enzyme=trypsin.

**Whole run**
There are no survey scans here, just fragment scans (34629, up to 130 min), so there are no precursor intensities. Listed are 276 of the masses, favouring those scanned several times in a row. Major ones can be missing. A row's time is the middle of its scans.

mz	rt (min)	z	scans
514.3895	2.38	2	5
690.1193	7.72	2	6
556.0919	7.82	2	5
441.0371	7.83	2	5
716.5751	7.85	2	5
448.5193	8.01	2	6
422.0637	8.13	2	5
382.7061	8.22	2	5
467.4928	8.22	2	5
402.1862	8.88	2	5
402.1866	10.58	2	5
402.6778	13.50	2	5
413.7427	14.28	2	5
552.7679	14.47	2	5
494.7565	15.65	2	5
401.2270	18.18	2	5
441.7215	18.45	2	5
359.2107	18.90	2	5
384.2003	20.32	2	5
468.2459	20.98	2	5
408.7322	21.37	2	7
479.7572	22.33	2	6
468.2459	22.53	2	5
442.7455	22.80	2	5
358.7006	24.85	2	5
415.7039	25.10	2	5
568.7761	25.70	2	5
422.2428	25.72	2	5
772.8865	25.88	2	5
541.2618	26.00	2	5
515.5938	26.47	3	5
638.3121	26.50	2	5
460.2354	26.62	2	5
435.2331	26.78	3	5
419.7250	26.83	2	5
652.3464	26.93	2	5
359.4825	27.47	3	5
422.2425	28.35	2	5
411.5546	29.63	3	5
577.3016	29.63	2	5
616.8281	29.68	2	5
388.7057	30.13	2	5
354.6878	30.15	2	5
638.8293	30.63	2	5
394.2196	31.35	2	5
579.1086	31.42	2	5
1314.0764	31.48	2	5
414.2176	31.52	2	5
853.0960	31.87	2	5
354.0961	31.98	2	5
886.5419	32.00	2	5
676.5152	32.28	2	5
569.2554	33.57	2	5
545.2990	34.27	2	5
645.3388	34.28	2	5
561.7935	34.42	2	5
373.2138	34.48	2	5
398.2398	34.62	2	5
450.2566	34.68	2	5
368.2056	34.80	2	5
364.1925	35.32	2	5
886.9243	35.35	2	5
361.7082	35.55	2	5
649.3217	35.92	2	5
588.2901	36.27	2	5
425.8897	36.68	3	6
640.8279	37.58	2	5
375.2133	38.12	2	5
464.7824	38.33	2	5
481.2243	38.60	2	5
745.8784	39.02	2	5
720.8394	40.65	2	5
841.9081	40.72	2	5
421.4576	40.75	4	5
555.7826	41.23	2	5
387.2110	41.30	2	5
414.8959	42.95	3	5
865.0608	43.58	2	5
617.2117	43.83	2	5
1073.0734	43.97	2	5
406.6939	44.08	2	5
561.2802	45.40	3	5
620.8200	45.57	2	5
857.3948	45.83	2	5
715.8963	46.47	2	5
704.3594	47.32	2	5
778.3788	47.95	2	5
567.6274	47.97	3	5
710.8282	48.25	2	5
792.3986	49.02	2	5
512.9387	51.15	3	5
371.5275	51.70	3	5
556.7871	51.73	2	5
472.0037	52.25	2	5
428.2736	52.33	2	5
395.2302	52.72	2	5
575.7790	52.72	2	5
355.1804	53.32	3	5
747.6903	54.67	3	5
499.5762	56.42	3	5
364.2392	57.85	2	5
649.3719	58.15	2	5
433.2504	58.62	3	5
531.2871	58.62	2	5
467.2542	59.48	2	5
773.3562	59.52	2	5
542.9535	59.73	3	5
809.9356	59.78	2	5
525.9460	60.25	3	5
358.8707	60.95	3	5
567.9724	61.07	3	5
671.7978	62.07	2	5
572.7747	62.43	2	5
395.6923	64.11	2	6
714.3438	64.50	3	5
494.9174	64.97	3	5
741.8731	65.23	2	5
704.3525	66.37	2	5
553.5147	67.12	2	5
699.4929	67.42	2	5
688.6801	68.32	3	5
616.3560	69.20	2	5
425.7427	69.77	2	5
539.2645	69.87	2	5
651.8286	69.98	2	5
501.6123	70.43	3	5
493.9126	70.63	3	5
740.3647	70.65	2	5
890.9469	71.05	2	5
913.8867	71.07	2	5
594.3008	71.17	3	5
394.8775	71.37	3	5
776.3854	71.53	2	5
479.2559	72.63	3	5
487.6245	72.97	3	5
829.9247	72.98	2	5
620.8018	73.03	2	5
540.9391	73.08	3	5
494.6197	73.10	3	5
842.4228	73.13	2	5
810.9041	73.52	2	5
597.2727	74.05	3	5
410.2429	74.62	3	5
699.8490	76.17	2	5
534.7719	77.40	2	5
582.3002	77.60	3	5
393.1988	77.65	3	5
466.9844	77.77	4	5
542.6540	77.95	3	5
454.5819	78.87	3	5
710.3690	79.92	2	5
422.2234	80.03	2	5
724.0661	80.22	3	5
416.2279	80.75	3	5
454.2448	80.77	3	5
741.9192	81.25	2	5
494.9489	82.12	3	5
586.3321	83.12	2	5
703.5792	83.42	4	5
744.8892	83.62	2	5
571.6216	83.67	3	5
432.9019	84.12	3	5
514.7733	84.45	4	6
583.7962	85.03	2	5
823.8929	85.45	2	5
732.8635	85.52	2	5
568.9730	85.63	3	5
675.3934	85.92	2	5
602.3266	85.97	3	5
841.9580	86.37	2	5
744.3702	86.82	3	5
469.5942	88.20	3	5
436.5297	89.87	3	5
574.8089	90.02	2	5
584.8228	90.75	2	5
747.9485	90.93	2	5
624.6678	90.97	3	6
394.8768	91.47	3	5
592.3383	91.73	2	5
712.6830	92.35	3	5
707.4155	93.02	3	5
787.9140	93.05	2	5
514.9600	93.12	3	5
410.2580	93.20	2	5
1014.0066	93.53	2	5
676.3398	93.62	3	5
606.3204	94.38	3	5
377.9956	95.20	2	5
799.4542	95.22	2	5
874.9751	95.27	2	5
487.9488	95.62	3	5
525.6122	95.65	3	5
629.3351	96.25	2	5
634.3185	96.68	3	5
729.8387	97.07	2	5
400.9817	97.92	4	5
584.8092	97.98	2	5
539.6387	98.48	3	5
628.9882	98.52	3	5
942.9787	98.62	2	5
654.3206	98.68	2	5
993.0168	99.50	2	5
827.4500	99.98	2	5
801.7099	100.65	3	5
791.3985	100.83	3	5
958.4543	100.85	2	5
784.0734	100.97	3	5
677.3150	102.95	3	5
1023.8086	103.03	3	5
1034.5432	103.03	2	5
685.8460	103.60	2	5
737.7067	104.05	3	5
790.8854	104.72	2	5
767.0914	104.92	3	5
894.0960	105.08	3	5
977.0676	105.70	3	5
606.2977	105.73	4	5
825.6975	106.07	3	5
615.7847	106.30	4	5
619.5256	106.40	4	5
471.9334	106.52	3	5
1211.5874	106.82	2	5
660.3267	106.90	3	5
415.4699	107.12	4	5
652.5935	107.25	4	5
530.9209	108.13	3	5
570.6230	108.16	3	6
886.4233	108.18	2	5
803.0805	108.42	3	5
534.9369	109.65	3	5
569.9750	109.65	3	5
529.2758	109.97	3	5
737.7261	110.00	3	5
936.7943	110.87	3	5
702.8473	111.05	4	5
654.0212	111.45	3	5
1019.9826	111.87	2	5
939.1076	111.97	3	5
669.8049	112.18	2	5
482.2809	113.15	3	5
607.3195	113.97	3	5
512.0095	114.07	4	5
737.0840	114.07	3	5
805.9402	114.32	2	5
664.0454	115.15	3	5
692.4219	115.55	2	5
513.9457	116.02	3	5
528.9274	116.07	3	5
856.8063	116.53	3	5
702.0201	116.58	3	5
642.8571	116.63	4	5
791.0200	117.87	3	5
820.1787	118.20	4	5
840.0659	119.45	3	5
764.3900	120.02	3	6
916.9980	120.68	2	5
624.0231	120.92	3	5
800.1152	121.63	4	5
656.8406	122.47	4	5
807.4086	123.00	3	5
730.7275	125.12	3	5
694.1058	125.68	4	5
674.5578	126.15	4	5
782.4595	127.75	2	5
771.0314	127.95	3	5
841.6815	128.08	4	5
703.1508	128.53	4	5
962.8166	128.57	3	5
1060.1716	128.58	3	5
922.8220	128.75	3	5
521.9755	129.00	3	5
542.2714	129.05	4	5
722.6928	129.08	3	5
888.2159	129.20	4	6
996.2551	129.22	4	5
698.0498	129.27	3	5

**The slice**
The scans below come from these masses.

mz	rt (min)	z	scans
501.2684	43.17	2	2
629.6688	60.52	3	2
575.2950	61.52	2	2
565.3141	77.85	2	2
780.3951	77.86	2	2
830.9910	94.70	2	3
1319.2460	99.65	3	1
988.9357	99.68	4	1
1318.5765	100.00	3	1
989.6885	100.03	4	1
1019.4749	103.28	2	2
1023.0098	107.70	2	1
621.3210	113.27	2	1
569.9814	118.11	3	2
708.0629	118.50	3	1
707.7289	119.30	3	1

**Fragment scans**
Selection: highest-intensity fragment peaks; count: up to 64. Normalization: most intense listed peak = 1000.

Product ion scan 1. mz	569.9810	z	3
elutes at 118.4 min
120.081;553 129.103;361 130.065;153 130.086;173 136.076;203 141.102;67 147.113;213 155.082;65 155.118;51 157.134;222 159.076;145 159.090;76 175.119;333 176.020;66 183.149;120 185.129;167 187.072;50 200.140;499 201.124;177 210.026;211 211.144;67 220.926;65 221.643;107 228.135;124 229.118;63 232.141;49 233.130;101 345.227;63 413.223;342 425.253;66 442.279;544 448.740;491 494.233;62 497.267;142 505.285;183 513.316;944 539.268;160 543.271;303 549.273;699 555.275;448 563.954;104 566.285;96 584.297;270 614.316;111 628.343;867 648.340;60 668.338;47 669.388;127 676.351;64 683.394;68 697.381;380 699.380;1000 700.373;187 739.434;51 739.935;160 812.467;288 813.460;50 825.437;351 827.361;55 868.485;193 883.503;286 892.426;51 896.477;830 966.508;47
Possible sequences:
1. RPGWSLQALADAPLGR (prob. 99%)
Ion assignments: 155.082 [int. PG] | 157.134 [int. AL-CO] | 159.076 [int. AD-CO] | 159.090 [imm(W)] | 175.119 [y1] | 183.149 [int. PL-CO] | 185.129 [int. AL] | 187.072 [int. AD] | 201.124 [int. SL] | 211.144 [int. PL] | 221.643 [y4^2] | 232.141 [y2] | 345.227 [y3] | 413.223 [b7^2] | 425.253 [y4-NH3] | 442.279 [y4] | 448.740 [b8^2] | 497.267 [b4] | 505.285 [b9^2] | 513.316 [y5] | 566.285 [b5-H2O] | 584.297 [b5] | 628.343 [y6] | 669.388 [a6] | 697.381 [b6] | 699.380 [y7] | 812.467 [y8] | 825.437 [b7] | 868.485 [a8] | 883.503 [y9] | 896.477 [b8]

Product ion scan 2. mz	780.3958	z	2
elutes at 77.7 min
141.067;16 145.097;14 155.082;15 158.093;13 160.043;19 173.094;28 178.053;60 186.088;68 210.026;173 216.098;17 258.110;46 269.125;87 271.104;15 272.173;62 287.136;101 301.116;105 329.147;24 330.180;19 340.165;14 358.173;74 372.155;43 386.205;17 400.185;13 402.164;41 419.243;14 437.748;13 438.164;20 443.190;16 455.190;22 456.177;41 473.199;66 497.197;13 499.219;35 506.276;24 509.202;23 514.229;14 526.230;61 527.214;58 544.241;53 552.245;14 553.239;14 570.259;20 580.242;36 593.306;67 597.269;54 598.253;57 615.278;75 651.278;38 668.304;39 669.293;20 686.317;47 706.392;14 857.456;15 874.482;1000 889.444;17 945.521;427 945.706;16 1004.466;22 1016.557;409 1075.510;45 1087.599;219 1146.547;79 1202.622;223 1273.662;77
Possible sequences:
1. ATNADAAAPALSSFPR (prob. 99%)
Ion assignments: 145.097 [a2] | 155.082 [b2-H2O] | 158.093 [y1-NH3] | 173.094 [b2] | 186.088 [int. NA] | 216.098 [int. TN] | 258.110 [int. ADA] | 269.125 [b3-H2O] | 272.173 [y2] | 287.136 [b3] | 301.116 [int. NAD] | 329.147 [int. ADAA] | 330.180 [a4] | 340.165 [b4-H2O] | 358.173 [b4] | 372.155 [int. NADA] | 402.164 [int. TNAD] | 419.243 [y3] | 437.748 [y8^2] | 455.190 [b5-H2O] | 456.177 [b5-NH3] | 473.199 [b5] | 506.276 [y4] | 526.230 [b6-H2O] | 527.214 [b6-NH3] | 544.241 [b6] | 593.306 [y5] | 597.269 [b7-H2O] | 598.253 [b7-NH3] | 615.278 [b7] | 668.304 [b8-H2O] | 669.293 [b8-NH3] | 686.317 [b8] | 706.392 [y6] | 857.456 [y8-NH3] | 874.482 [y8] | 945.521 [y9] | 1016.557 [y10] | 1087.599 [y11] | 1202.622 [y12] | 1273.662 [y13]

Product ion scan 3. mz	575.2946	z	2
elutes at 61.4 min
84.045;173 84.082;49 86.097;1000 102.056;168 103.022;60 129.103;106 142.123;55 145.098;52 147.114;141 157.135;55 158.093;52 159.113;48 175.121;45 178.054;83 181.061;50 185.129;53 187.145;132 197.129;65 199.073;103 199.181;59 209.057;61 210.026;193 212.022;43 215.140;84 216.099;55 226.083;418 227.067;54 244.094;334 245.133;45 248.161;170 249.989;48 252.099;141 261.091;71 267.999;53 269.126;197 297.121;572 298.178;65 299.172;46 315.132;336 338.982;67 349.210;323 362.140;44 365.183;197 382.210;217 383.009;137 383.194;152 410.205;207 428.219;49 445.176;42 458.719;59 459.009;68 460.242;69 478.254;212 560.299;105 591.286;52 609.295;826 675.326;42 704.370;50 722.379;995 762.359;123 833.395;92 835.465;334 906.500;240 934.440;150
Possible sequences:
1. ENALIMETTK (prob. 99%)
Ion assignments: 84.045 [imm(E-H2O)] | 84.082 [imm(K-NH3)] | 86.097 [imm(L/I)] | 102.056 [a1] | 129.103 [y1-H2O] | 147.114 [y1] | 157.135 [int. AL-CO] | 185.129 [int. AL] | 216.099 [a2] | 226.083 [b2-H2O] | 227.067 [b2-NH3] | 244.094 [b2] | 245.133 [int. IM] | 248.161 [y2] | 261.091 [int. ME] | 297.121 [b3-H2O] | 299.172 [int. NAL] | 315.132 [b3] | 349.210 [y3] | 362.140 [int. MET] | 410.205 [b4-H2O] | 428.219 [b4] | 460.242 [y4-H2O] | 478.254 [y4] | 591.286 [y5-H2O] | 609.295 [y5] | 704.370 [y6-H2O] | 722.379 [y6] | 835.465 [y7] | 906.500 [y8]
Probably co-isolated: LTTASDWAAGR [z=2] - 175.121 [y1] | 215.140 [b2] | 560.299 [y5] | 675.326 [y6] | 762.359 [y7] | 833.395 [y8] | 934.440 [y9]

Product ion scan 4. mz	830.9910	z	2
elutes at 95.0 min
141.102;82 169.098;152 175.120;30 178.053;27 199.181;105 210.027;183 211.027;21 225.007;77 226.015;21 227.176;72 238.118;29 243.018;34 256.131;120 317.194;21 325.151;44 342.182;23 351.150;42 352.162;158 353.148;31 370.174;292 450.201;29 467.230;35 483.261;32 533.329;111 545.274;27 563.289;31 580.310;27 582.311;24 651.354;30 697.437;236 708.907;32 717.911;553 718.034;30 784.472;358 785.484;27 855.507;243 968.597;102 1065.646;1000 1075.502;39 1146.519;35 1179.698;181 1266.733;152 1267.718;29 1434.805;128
Possible sequences:
1. LLPASNPLASPALVAAR (prob. 99%)
Ion assignments: 141.102 [int. PA-CO] | 169.098 [int. PA] | 175.120 [y1] | 199.181 [a2] | 227.176 [b2] | 238.118 [int. PAS-H2O] | 256.131 [int. PAS] | 317.194 [y3] | 370.174 [int. PASN] | 467.230 [int. PASNP] | 533.329 [y11^2] | 580.310 [int. PASNPL] | 697.437 [y7] | 708.907 [y15-H2O^2] | 717.911 [y15^2] | 784.472 [y8] | 855.507 [y9] | 968.597 [y10] | 1065.646 [y11] | 1179.698 [y12] | 1266.733 [y13] | 1434.805 [y15]

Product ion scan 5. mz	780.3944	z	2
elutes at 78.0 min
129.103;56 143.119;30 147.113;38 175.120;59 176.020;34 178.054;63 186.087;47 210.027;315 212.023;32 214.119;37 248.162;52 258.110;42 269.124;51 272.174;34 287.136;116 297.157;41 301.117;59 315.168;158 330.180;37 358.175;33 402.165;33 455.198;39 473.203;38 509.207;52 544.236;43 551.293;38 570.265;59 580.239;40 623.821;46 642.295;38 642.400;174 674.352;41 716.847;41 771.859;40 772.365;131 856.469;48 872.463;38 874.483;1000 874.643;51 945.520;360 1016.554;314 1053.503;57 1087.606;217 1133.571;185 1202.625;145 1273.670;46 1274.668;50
The same precursor as scan 2 and at about the same time. Recurring here: scan 2's b6, y2, y8, y9, y10, y11, y12 and y13.
Possible sequences:
1. ATNADAAAPALSSFPR (prob. 99%)
Ion assignments: 175.120 [y1] | 186.087 [int. NA] | 214.119 [int. AAA] | 258.110 [int. ADA] | 269.124 [b3-H2O] | 272.174 [y2] | 287.136 [b3] | 301.117 [int. NAD] | 330.180 [a4] | 358.175 [b4] | 402.165 [int. TNAD] | 455.198 [b5-H2O] | 473.203 [b5] | 544.236 [b6] | 856.469 [y8-H2O] | 874.483 [y8] | 945.520 [y9] | 1016.554 [y10] | 1087.606 [y11] | 1202.625 [y12] | 1273.670 [y13] | 1274.668 [y13 iso1]

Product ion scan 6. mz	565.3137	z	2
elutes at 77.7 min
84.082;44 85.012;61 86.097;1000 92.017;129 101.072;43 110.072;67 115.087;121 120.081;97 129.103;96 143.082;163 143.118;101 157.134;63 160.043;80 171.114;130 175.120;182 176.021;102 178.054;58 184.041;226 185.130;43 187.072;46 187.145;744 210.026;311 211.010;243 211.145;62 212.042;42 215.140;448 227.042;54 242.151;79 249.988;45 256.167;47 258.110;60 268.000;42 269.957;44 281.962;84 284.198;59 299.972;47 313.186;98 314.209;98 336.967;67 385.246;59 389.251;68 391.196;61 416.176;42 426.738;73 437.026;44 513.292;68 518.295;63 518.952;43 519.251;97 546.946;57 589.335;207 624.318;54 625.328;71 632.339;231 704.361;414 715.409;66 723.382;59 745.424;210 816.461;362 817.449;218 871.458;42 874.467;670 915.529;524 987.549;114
Possible sequences:
1. AALGLDAETLR (prob. 99%)
Ion assignments: 86.097 [imm(L/I)] | 115.087 [a2] | 143.082 [b2] | 175.120 [y1] | 242.151 [int. ALG] | 256.167 [b3] | 284.198 [int. LGL] | 313.186 [b4] | 389.251 [y3] | 518.295 [y4] | 589.335 [y5] | 704.361 [y6] | 723.382 [b8-H2O] | 817.449 [y7] | 874.467 [y8] | 987.549 [y9]
Probably co-isolated: TIVAIIQSER [z=2] - 215.140 [b2] | 314.209 [b3] | 385.246 [b4] | 391.196 [y3] | 519.251 [y4] | 632.339 [y5] | 745.424 [y6] | 816.461 [y7] | 915.529 [y8]

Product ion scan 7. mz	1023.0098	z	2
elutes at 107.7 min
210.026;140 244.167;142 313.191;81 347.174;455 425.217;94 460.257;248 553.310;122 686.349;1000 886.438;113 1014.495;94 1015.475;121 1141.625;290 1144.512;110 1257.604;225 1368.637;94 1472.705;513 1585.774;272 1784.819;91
Possible sequences:
1. FAQLLSQLEEAEPAQQKD (prob. 90%)
Ion assignments: 313.191 [int. AQL] | 347.174 [b3] | 425.217 [int. PAQQ] | 460.257 [b4] | 553.310 [int. PAQQK] | 686.349 [y6] | 886.438 [y8] | 1014.495 [precursor-NH3^2] | 1015.475 [y9] | 1144.512 [y10] | 1257.604 [y11] | 1368.637 [y12-NH3] | 1472.705 [y13] | 1585.774 [y14]

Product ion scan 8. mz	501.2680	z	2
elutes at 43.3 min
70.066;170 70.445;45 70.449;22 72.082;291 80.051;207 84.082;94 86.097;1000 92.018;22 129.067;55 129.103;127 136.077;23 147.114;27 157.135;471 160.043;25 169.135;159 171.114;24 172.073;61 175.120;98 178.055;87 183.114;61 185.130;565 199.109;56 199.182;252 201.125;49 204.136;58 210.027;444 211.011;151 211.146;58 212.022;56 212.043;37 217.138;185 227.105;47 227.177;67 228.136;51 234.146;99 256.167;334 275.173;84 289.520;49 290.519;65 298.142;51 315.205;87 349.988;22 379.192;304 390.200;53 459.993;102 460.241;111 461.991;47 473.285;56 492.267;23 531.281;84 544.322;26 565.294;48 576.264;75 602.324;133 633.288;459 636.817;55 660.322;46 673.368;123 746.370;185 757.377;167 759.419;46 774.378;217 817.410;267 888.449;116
Possible sequences:
1. LAALGGEDAGK (prob. 99%)
Ion assignments: 84.082 [imm(K-NH3)] | 86.097 [imm(L/I)] | 129.067 [int. AG] | 129.103 [y1-H2O] | 147.114 [y1] | 157.135 [a2] | 171.114 [int. LG] | 185.130 [b2] | 204.136 [y2] | 228.136 [int. LGG] | 256.167 [b3] | 275.173 [y3] | 390.200 [y4] | 492.267 [precursor-H2O^2] | 576.264 [y6] | 633.288 [y7] | 746.370 [y8] | 817.410 [y9] | 888.449 [y10]

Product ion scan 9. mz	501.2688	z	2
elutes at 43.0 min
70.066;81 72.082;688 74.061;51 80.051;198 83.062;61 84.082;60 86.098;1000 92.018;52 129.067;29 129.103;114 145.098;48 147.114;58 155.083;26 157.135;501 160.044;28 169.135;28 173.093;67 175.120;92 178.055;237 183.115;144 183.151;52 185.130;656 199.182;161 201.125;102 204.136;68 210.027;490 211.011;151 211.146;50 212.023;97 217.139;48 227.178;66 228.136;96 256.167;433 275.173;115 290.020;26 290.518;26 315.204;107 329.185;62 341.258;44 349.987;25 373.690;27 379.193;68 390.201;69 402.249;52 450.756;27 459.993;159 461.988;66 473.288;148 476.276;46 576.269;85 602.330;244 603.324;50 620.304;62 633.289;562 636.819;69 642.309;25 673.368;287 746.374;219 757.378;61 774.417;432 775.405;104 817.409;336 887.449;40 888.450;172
The same precursor as scan 8 and at about the same time. Recurring here: that scan's y2, y3, y4, y6, y7, y8, y9 and y10.
Possible sequences:
1. LAALGGEDAGK (prob. 99%)
Ion assignments: 84.082 [imm(K-NH3)] | 86.098 [imm(L/I)] | 129.067 [int. AG] | 129.103 [y1-H2O] | 147.114 [y1] | 157.135 [a2] | 185.130 [b2] | 204.136 [y2] | 228.136 [int. LGG] | 256.167 [b3] | 275.173 [y3] | 373.690 [y8^2] | 390.201 [y4] | 576.269 [y6] | 633.289 [y7] | 746.374 [y8] | 817.409 [y9] | 888.450 [y10]

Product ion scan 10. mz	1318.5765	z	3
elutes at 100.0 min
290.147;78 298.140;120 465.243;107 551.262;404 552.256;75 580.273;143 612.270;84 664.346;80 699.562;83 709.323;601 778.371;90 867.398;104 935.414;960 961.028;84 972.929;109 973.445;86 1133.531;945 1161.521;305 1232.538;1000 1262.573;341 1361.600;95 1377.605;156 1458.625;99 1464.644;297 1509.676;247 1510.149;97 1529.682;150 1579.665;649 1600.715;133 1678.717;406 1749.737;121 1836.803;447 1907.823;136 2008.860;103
Possible sequences:
1. HVEVDEPEPEAPEAADQTTASAVDSDEPEENINFDR via the M+1 peak (prob. 99%)
Ion assignments: 290.147 [y2] | 298.140 [int. PEA] | 465.243 [b4] | 551.262 [y4] | 580.273 [b5] | 664.346 [y5] | 709.323 [b6] | 778.371 [y6] | 935.414 [b8] | 972.929 [b18^2] | 1133.531 [y9] | 1161.521 [b10] | 1232.538 [b11] | 1262.573 [y10] | 1377.605 [y11] | 1458.625 [b13] | 1464.644 [y12] | 1509.676 [y28^2] | 1529.682 [b14] | 1579.665 [y13] | 1600.715 [b15] | 1678.717 [y14] | 1749.737 [y15] | 1836.803 [y16] | 1907.823 [y17] | 2008.860 [y18]

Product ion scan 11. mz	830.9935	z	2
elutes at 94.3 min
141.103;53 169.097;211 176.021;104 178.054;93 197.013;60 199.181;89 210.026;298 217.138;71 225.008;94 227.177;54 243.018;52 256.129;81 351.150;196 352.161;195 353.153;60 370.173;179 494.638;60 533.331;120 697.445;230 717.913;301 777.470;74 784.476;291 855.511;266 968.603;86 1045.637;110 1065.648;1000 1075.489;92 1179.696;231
The same precursor as scan 4. Recurring here: scan 4's y7, y8, y9, y10, y11, y11^2, y12 and y15^2.
Possible sequences:
1. LLPASNPLASPALVAAR (prob. 90%)
Ion assignments: 141.103 [int. PA-CO] | 169.097 [int. PA] | 199.181 [a2] | 227.177 [b2] | 256.129 [int. PAS] | 370.173 [int. PASN] | 533.331 [y11^2] | 697.445 [y7] | 717.913 [y15^2] | 784.476 [y8] | 855.511 [y9] | 968.603 [y10] | 1065.648 [y11] | 1179.696 [y12]

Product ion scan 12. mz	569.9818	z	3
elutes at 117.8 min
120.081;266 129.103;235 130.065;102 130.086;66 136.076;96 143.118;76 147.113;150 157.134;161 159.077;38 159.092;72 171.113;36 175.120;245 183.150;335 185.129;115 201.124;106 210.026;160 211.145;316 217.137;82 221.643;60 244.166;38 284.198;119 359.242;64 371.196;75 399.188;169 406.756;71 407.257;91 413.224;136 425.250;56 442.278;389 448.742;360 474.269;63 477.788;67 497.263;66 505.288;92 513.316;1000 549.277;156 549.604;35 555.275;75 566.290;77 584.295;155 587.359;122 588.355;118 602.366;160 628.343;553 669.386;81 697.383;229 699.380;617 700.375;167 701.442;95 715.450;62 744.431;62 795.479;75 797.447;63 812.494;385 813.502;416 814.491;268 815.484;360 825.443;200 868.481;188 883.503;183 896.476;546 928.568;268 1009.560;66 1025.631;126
The same precursor as scan 1. Recurring here: that scan's b9^2, y1, y4, y4^2, y5, y6, y7 and y9.
Possible sequences:
1. RPGWSLQALADAPLGR (prob. 99%)
Ion assignments: 143.118 [int. LG-CO] | 157.134 [int. AL-CO] | 159.092 [imm(W)] | 171.113 [int. LG] | 175.120 [y1] | 183.150 [int. PL-CO] | 185.129 [int. AL] | 201.124 [int. SL] | 211.145 [int. PL] | 221.643 [y4^2] | 371.196 [int. ALAD] | 413.224 [b7^2] | 425.250 [y4-NH3] | 442.278 [y4] | 448.742 [b8^2] | 497.263 [b4] | 505.288 [b9^2] | 513.316 [y5] | 566.290 [b5-H2O] | 584.295 [b5] | 628.343 [y6] | 669.386 [a6] | 697.383 [b6] | 699.380 [y7] | 797.447 [a7] | 825.443 [b7] | 868.481 [a8] | 883.503 [y9] | 896.476 [b8] | 1009.560 [b9]

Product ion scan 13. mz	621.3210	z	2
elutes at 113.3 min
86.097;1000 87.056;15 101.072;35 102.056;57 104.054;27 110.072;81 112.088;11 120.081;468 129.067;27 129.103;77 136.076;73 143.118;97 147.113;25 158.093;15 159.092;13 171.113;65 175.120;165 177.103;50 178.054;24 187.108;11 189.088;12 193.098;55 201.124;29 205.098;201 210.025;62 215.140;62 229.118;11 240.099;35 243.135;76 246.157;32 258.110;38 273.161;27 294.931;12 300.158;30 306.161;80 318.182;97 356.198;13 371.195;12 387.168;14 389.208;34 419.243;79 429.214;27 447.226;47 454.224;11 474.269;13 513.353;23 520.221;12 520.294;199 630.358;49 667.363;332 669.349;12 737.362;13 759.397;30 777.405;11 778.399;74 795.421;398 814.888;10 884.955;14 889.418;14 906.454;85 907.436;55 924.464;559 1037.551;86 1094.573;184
Possible sequences:
1. FGIEQFTLMR (prob. 99%)
Ion assignments: 86.097 [imm(L/I)] | 101.072 [imm(Q)] | 102.056 [imm(E)] | 104.054 [imm(M)] | 112.088 [imm(R-NH3)] | 120.081 [imm(F)] | 143.118 [int. GI-CO] | 158.093 [y1-NH3] | 171.113 [int. GI] | 175.120 [y1] | 177.103 [a2] | 205.098 [b2] | 215.140 [int. TL] | 240.099 [int. EQ-H2O] | 243.135 [int. IE] | 258.110 [int. EQ] | 300.158 [int. GIE] | 306.161 [y2] | 318.182 [b3] | 371.195 [int. IEQ] | 389.208 [y6-H2O^2] | 419.243 [y3] | 429.214 [b4-H2O] | 447.226 [b4] | 454.224 [y7-NH3^2] | 520.294 [y4] | 667.363 [y5] | 777.405 [y6-H2O] | 778.399 [y6-NH3] | 795.421 [y6] | 906.454 [y7-H2O] | 907.436 [y7-NH3] | 924.464 [y7] | 1037.551 [y8] | 1094.573 [y9]

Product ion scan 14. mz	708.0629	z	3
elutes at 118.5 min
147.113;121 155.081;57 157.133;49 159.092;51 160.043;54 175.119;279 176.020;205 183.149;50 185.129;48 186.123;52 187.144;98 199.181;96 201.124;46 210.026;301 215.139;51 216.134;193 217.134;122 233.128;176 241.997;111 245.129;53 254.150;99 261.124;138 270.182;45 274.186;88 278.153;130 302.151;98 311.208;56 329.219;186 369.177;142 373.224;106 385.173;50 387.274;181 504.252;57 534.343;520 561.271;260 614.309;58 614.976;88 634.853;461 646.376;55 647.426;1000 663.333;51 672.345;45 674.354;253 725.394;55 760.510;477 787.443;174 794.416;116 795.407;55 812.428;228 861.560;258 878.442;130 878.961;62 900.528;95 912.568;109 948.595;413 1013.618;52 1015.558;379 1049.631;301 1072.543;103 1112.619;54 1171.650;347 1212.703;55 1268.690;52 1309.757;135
Possible sequences:
1. SKLPNNASPYTSTIIFLVR via the M+1 peak (prob. 99%)
Ion assignments: 175.119 [y1] | 187.144 [int. TI-CO] | 215.139 [int. TI] | 216.134 [b2] | 233.128 [int. PY-CO] | 261.124 [int. PY] | 274.186 [y2] | 311.208 [b3-H2O] | 329.219 [b3] | 387.274 [y3] | 534.343 [y4] | 646.376 [y11-H2O^2] | 647.426 [y5] | 663.333 [int. PYTSTI] | 672.345 [b13-H2O^2] | 725.394 [b7] | 760.510 [y6] | 794.416 [b15^2] | 795.407 [b8-NH3] | 812.428 [b8] | 861.560 [y7] | 948.595 [y8] | 1049.631 [y9] | 1072.543 [b10] | 1212.703 [y10] | 1309.757 [y11]

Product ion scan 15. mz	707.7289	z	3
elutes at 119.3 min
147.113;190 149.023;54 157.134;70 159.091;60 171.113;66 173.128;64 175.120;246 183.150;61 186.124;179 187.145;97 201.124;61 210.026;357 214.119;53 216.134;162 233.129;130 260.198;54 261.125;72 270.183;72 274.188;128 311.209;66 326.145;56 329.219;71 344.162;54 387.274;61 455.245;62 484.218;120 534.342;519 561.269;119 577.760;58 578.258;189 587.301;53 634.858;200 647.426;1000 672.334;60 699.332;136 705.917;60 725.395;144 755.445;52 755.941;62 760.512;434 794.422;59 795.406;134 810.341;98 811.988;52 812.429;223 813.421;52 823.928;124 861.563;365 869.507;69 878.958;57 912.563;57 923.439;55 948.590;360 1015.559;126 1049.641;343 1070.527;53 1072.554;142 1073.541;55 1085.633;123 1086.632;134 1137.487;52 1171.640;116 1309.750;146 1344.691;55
Possible sequences:
1. SKLPNNASPYTSTIIFLVR (prob. 99%)
Ion assignments: 175.120 [y1] | 216.134 [b2] | 233.129 [int. PY-CO] | 261.125 [int. PY] | 274.188 [y2] | 311.209 [b3-H2O] | 326.145 [int. PNN] | 329.219 [b3] | 387.274 [y3] | 455.245 [b9^2] | 484.218 [int. PNNAS] | 534.342 [y4] | 587.301 [b11^2] | 647.426 [y5] | 672.334 [b13-H2O^2] | 725.395 [b7] | 760.512 [y6] | 794.422 [b15^2] | 795.406 [b8-NH3] | 812.429 [b8] | 861.563 [y7] | 948.590 [y8] | 1049.641 [y9] | 1072.554 [b10] | 1309.750 [y11]

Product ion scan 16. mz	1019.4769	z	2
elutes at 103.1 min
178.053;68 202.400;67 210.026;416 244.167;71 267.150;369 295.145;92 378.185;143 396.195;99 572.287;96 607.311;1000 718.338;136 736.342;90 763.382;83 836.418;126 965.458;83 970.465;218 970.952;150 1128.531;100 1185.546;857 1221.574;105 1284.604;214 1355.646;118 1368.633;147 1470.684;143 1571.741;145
Possible sequences:
1. FFTATDAVGYETQPEFSK (prob. 99%)
Ion assignments: 267.150 [a2] | 295.145 [b2] | 378.185 [b3-H2O] | 396.195 [b3] | 607.311 [y5] | 718.338 [y6-NH3] | 736.342 [b7-H2O] | 836.418 [y7] | 965.458 [y8] | 1128.531 [y9] | 1185.546 [y10] | 1284.604 [y11] | 1355.646 [y12] | 1470.684 [y13] | 1571.741 [y14]

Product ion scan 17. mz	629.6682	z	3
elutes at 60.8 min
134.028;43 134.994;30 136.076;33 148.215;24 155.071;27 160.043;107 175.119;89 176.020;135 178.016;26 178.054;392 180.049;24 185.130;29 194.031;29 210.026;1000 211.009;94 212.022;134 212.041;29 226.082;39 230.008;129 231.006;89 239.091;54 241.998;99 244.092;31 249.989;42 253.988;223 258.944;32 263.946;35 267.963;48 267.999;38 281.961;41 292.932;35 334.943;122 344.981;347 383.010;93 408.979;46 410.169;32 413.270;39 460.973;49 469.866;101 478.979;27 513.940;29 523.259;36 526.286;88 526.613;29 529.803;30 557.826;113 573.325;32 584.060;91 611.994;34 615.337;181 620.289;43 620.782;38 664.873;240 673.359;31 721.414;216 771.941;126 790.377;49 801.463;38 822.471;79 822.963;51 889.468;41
Possible sequences:
1. ENTTIVDGAGKKAEIQGR (prob. 99%)
Ion assignments: 175.119 [y1] | 226.082 [b2-H2O] | 244.092 [b2] | 557.826 [y11^2] | 615.337 [y12^2] | 664.873 [y13^2] | 673.359 [y6] | 721.414 [y14^2] | 771.941 [y15^2] | 801.463 [y7] | 822.471 [y16^2]

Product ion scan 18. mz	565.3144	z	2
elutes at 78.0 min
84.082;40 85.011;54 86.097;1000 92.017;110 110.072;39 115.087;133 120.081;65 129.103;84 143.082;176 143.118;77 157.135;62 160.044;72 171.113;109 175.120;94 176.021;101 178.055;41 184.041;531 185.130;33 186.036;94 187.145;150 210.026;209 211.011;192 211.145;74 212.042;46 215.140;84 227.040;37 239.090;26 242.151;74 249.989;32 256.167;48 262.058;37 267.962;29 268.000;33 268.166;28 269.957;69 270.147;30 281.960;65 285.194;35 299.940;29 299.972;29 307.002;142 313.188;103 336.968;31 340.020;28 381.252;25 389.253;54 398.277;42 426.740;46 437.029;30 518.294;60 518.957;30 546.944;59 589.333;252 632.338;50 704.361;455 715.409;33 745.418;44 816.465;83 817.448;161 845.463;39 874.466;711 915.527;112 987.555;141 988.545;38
The same precursor as scan 6 and at about the same time. The peaks in common include that scan's y1, y3, y4, y5, y6, y7, y8 and y9.
Possible sequences:
1. AALGLDAETLR (prob. 99%)
Ion assignments: 86.097 [imm(L/I)] | 115.087 [a2] | 143.082 [b2] | 143.118 [int. LG-CO] | 157.135 [int. AL-CO] | 171.113 [int. LG] | 175.120 [y1] | 185.130 [int. AL] | 187.145 [int. TL-CO] | 215.140 [int. TL] | 242.151 [int. ALG] | 256.167 [b3] | 285.194 [a4] | 313.188 [b4] | 389.253 [y3] | 518.294 [y4] | 589.333 [y5] | 704.361 [y6] | 817.448 [y7] | 874.466 [y8] | 987.555 [y9]

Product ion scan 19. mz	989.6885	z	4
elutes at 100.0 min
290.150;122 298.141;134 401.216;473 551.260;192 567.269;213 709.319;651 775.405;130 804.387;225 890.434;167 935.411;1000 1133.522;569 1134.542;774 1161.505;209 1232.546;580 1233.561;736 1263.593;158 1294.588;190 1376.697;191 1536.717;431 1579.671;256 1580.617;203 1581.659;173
Possible sequences:
1. HVEVDEPEPEAPEAADQTTASAVDSDEPEENINFDR via the M+3 peak (prob. 60%)
Ion assignments: 290.150 [y2] | 298.141 [int. PEA] | 551.260 [y4] | 567.269 [y9^2] | 709.319 [b6] | 935.411 [b8] | 1133.522 [y9] | 1161.505 [b10] | 1232.546 [b11] | 1579.671 [y13]

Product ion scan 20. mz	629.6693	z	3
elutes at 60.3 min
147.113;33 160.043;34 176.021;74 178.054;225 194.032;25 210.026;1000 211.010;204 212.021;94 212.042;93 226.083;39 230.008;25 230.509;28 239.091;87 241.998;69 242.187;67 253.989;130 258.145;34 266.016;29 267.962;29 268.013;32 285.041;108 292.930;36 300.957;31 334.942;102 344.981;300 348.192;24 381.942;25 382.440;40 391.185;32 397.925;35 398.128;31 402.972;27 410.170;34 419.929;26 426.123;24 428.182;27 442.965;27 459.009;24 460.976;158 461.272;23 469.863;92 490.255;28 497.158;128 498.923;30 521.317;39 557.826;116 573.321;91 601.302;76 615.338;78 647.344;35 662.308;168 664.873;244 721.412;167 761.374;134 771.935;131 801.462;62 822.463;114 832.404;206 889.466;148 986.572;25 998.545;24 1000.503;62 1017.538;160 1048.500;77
The same precursor as scan 17 and at about the same time. Shared peaks include that scan's y7, y11^2, y12^2, y13^2, y14^2, y15^2 and y16^2.
Possible sequences:
1. ENTTIVDGAGKKAEIQGR (prob. 90%)
Ion assignments: 226.083 [b2-H2O] | 428.182 [b4-H2O] | 557.826 [y11^2] | 615.338 [y12^2] | 664.873 [y13^2] | 721.412 [y14^2] | 771.935 [y15^2] | 801.462 [y7] | 822.463 [y16^2] | 986.572 [y9]

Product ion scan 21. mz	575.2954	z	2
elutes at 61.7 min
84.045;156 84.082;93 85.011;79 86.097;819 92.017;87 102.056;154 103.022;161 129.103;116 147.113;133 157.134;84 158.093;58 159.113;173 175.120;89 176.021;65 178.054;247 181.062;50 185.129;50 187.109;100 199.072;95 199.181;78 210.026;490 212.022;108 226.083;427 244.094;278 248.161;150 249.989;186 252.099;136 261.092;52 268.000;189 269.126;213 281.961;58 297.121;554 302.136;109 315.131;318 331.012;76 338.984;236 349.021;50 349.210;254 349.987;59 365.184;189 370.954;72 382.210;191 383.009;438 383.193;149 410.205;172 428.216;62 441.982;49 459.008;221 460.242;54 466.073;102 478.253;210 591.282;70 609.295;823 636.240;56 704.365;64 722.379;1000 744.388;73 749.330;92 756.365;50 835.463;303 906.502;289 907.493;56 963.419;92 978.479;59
Same precursor as scan 3 and at about the same time. The peaks in common include that scan's y1, y2, y3, y4, y5, y6, y7 and y8.
Possible sequences:
1. ENALIMETTK (prob. 99%)
Ion assignments: 84.045 [imm(E-H2O)] | 84.082 [imm(K-NH3)] | 86.097 [imm(L/I)] | 102.056 [a1] | 129.103 [y1-H2O] | 147.113 [y1] | 157.134 [int. AL-CO] | 185.129 [int. AL] | 226.083 [b2-H2O] | 244.094 [b2] | 248.161 [y2] | 261.092 [int. ME] | 297.121 [b3-H2O] | 315.131 [b3] | 349.210 [y3] | 410.205 [b4-H2O] | 428.216 [b4] | 460.242 [y4-H2O] | 478.253 [y4] | 591.282 [y5-H2O] | 609.295 [y5] | 704.365 [y6-H2O] | 722.379 [y6] | 835.463 [y7] | 906.502 [y8]

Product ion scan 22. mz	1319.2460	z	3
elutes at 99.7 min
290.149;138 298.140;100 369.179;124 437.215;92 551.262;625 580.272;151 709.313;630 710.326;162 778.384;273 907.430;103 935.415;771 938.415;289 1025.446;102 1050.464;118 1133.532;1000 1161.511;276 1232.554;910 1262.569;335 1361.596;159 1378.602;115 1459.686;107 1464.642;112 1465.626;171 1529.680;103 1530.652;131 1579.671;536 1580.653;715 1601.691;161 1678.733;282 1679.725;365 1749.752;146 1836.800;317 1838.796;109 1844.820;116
Possible sequences:
1. HVEVDEPEPEAPEAADQTTASAVDSDEPEENINFDR via the M+3 peak (prob. 95%)
Ion assignments: 290.149 [y2] | 298.140 [int. PEA] | 369.179 [int. APEA] | 437.215 [y3] | 551.262 [y4] | 580.272 [b5] | 709.313 [b6] | 778.384 [y6] | 907.430 [y7] | 935.415 [b8] | 1050.464 [b20-NH3^2] | 1133.532 [y9] | 1161.511 [b10] | 1232.554 [b11] | 1262.569 [y10] | 1464.642 [y12] | 1529.680 [b14] | 1579.671 [y13] | 1678.733 [y14] | 1679.725 [y14 iso1] | 1749.752 [y15] | 1836.800 [y16]

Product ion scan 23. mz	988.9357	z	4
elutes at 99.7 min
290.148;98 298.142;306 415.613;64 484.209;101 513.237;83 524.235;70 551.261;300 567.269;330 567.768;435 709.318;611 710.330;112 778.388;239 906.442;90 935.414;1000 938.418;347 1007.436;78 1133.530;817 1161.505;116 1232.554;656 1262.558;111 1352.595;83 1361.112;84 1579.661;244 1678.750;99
Possible sequences:
1. HVEVDEPEPEAPEAADQTTASAVDSDEPEENINFDR (prob. 90%)
Ion assignments: 290.148 [y2] | 298.142 [int. PEA] | 484.209 [int. PEAAD] | 524.235 [int. PEPEA] | 551.261 [y4] | 567.269 [y9^2] | 567.768 [y9^2 iso1] | 709.318 [b6] | 778.388 [y6] | 935.414 [b8] | 1133.530 [y9] | 1161.505 [b10] | 1232.554 [b11] | 1262.558 [y10] | 1352.595 [y25-NH3^2] | 1361.112 [y25^2] | 1579.661 [y13] | 1678.750 [y14]

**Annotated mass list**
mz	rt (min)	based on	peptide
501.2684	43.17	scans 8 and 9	LAALGGEDAGK
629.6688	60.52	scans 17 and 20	ENTTIVDGAGKKAEIQGR
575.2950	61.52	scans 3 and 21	ENALIMETTK
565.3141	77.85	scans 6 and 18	AALGLDAETLR
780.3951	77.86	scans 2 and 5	ATNADAAAPALSSFPR
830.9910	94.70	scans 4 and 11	LLPASNPLASPALVAAR
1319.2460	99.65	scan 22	HVEVDEPEPEAPEAADQTTASAVDSDEPEENINFDR via the M+3 peak
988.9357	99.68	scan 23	HVEVDEPEPEAPEAADQTTASAVDSDEPEENINFDR
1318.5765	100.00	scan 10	HVEVDEPEPEAPEAADQTTASAVDSDEPEENINFDR via the M+1 peak
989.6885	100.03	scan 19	HVEVDEPEPEAPEAADQTTASAVDSDEPEENINFDR via the M+3 peak (uncertain)
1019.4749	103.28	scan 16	FFTATDAVGYETQPEFSK
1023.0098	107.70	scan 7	FAQLLSQLEEAEPAQQKD
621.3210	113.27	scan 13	FGIEQFTLMR
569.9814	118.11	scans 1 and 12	RPGWSLQALADAPLGR
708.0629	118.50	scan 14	SKLPNNASPYTSTIIFLVR via the M+1 peak
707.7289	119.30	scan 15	SKLPNNASPYTSTIIFLVR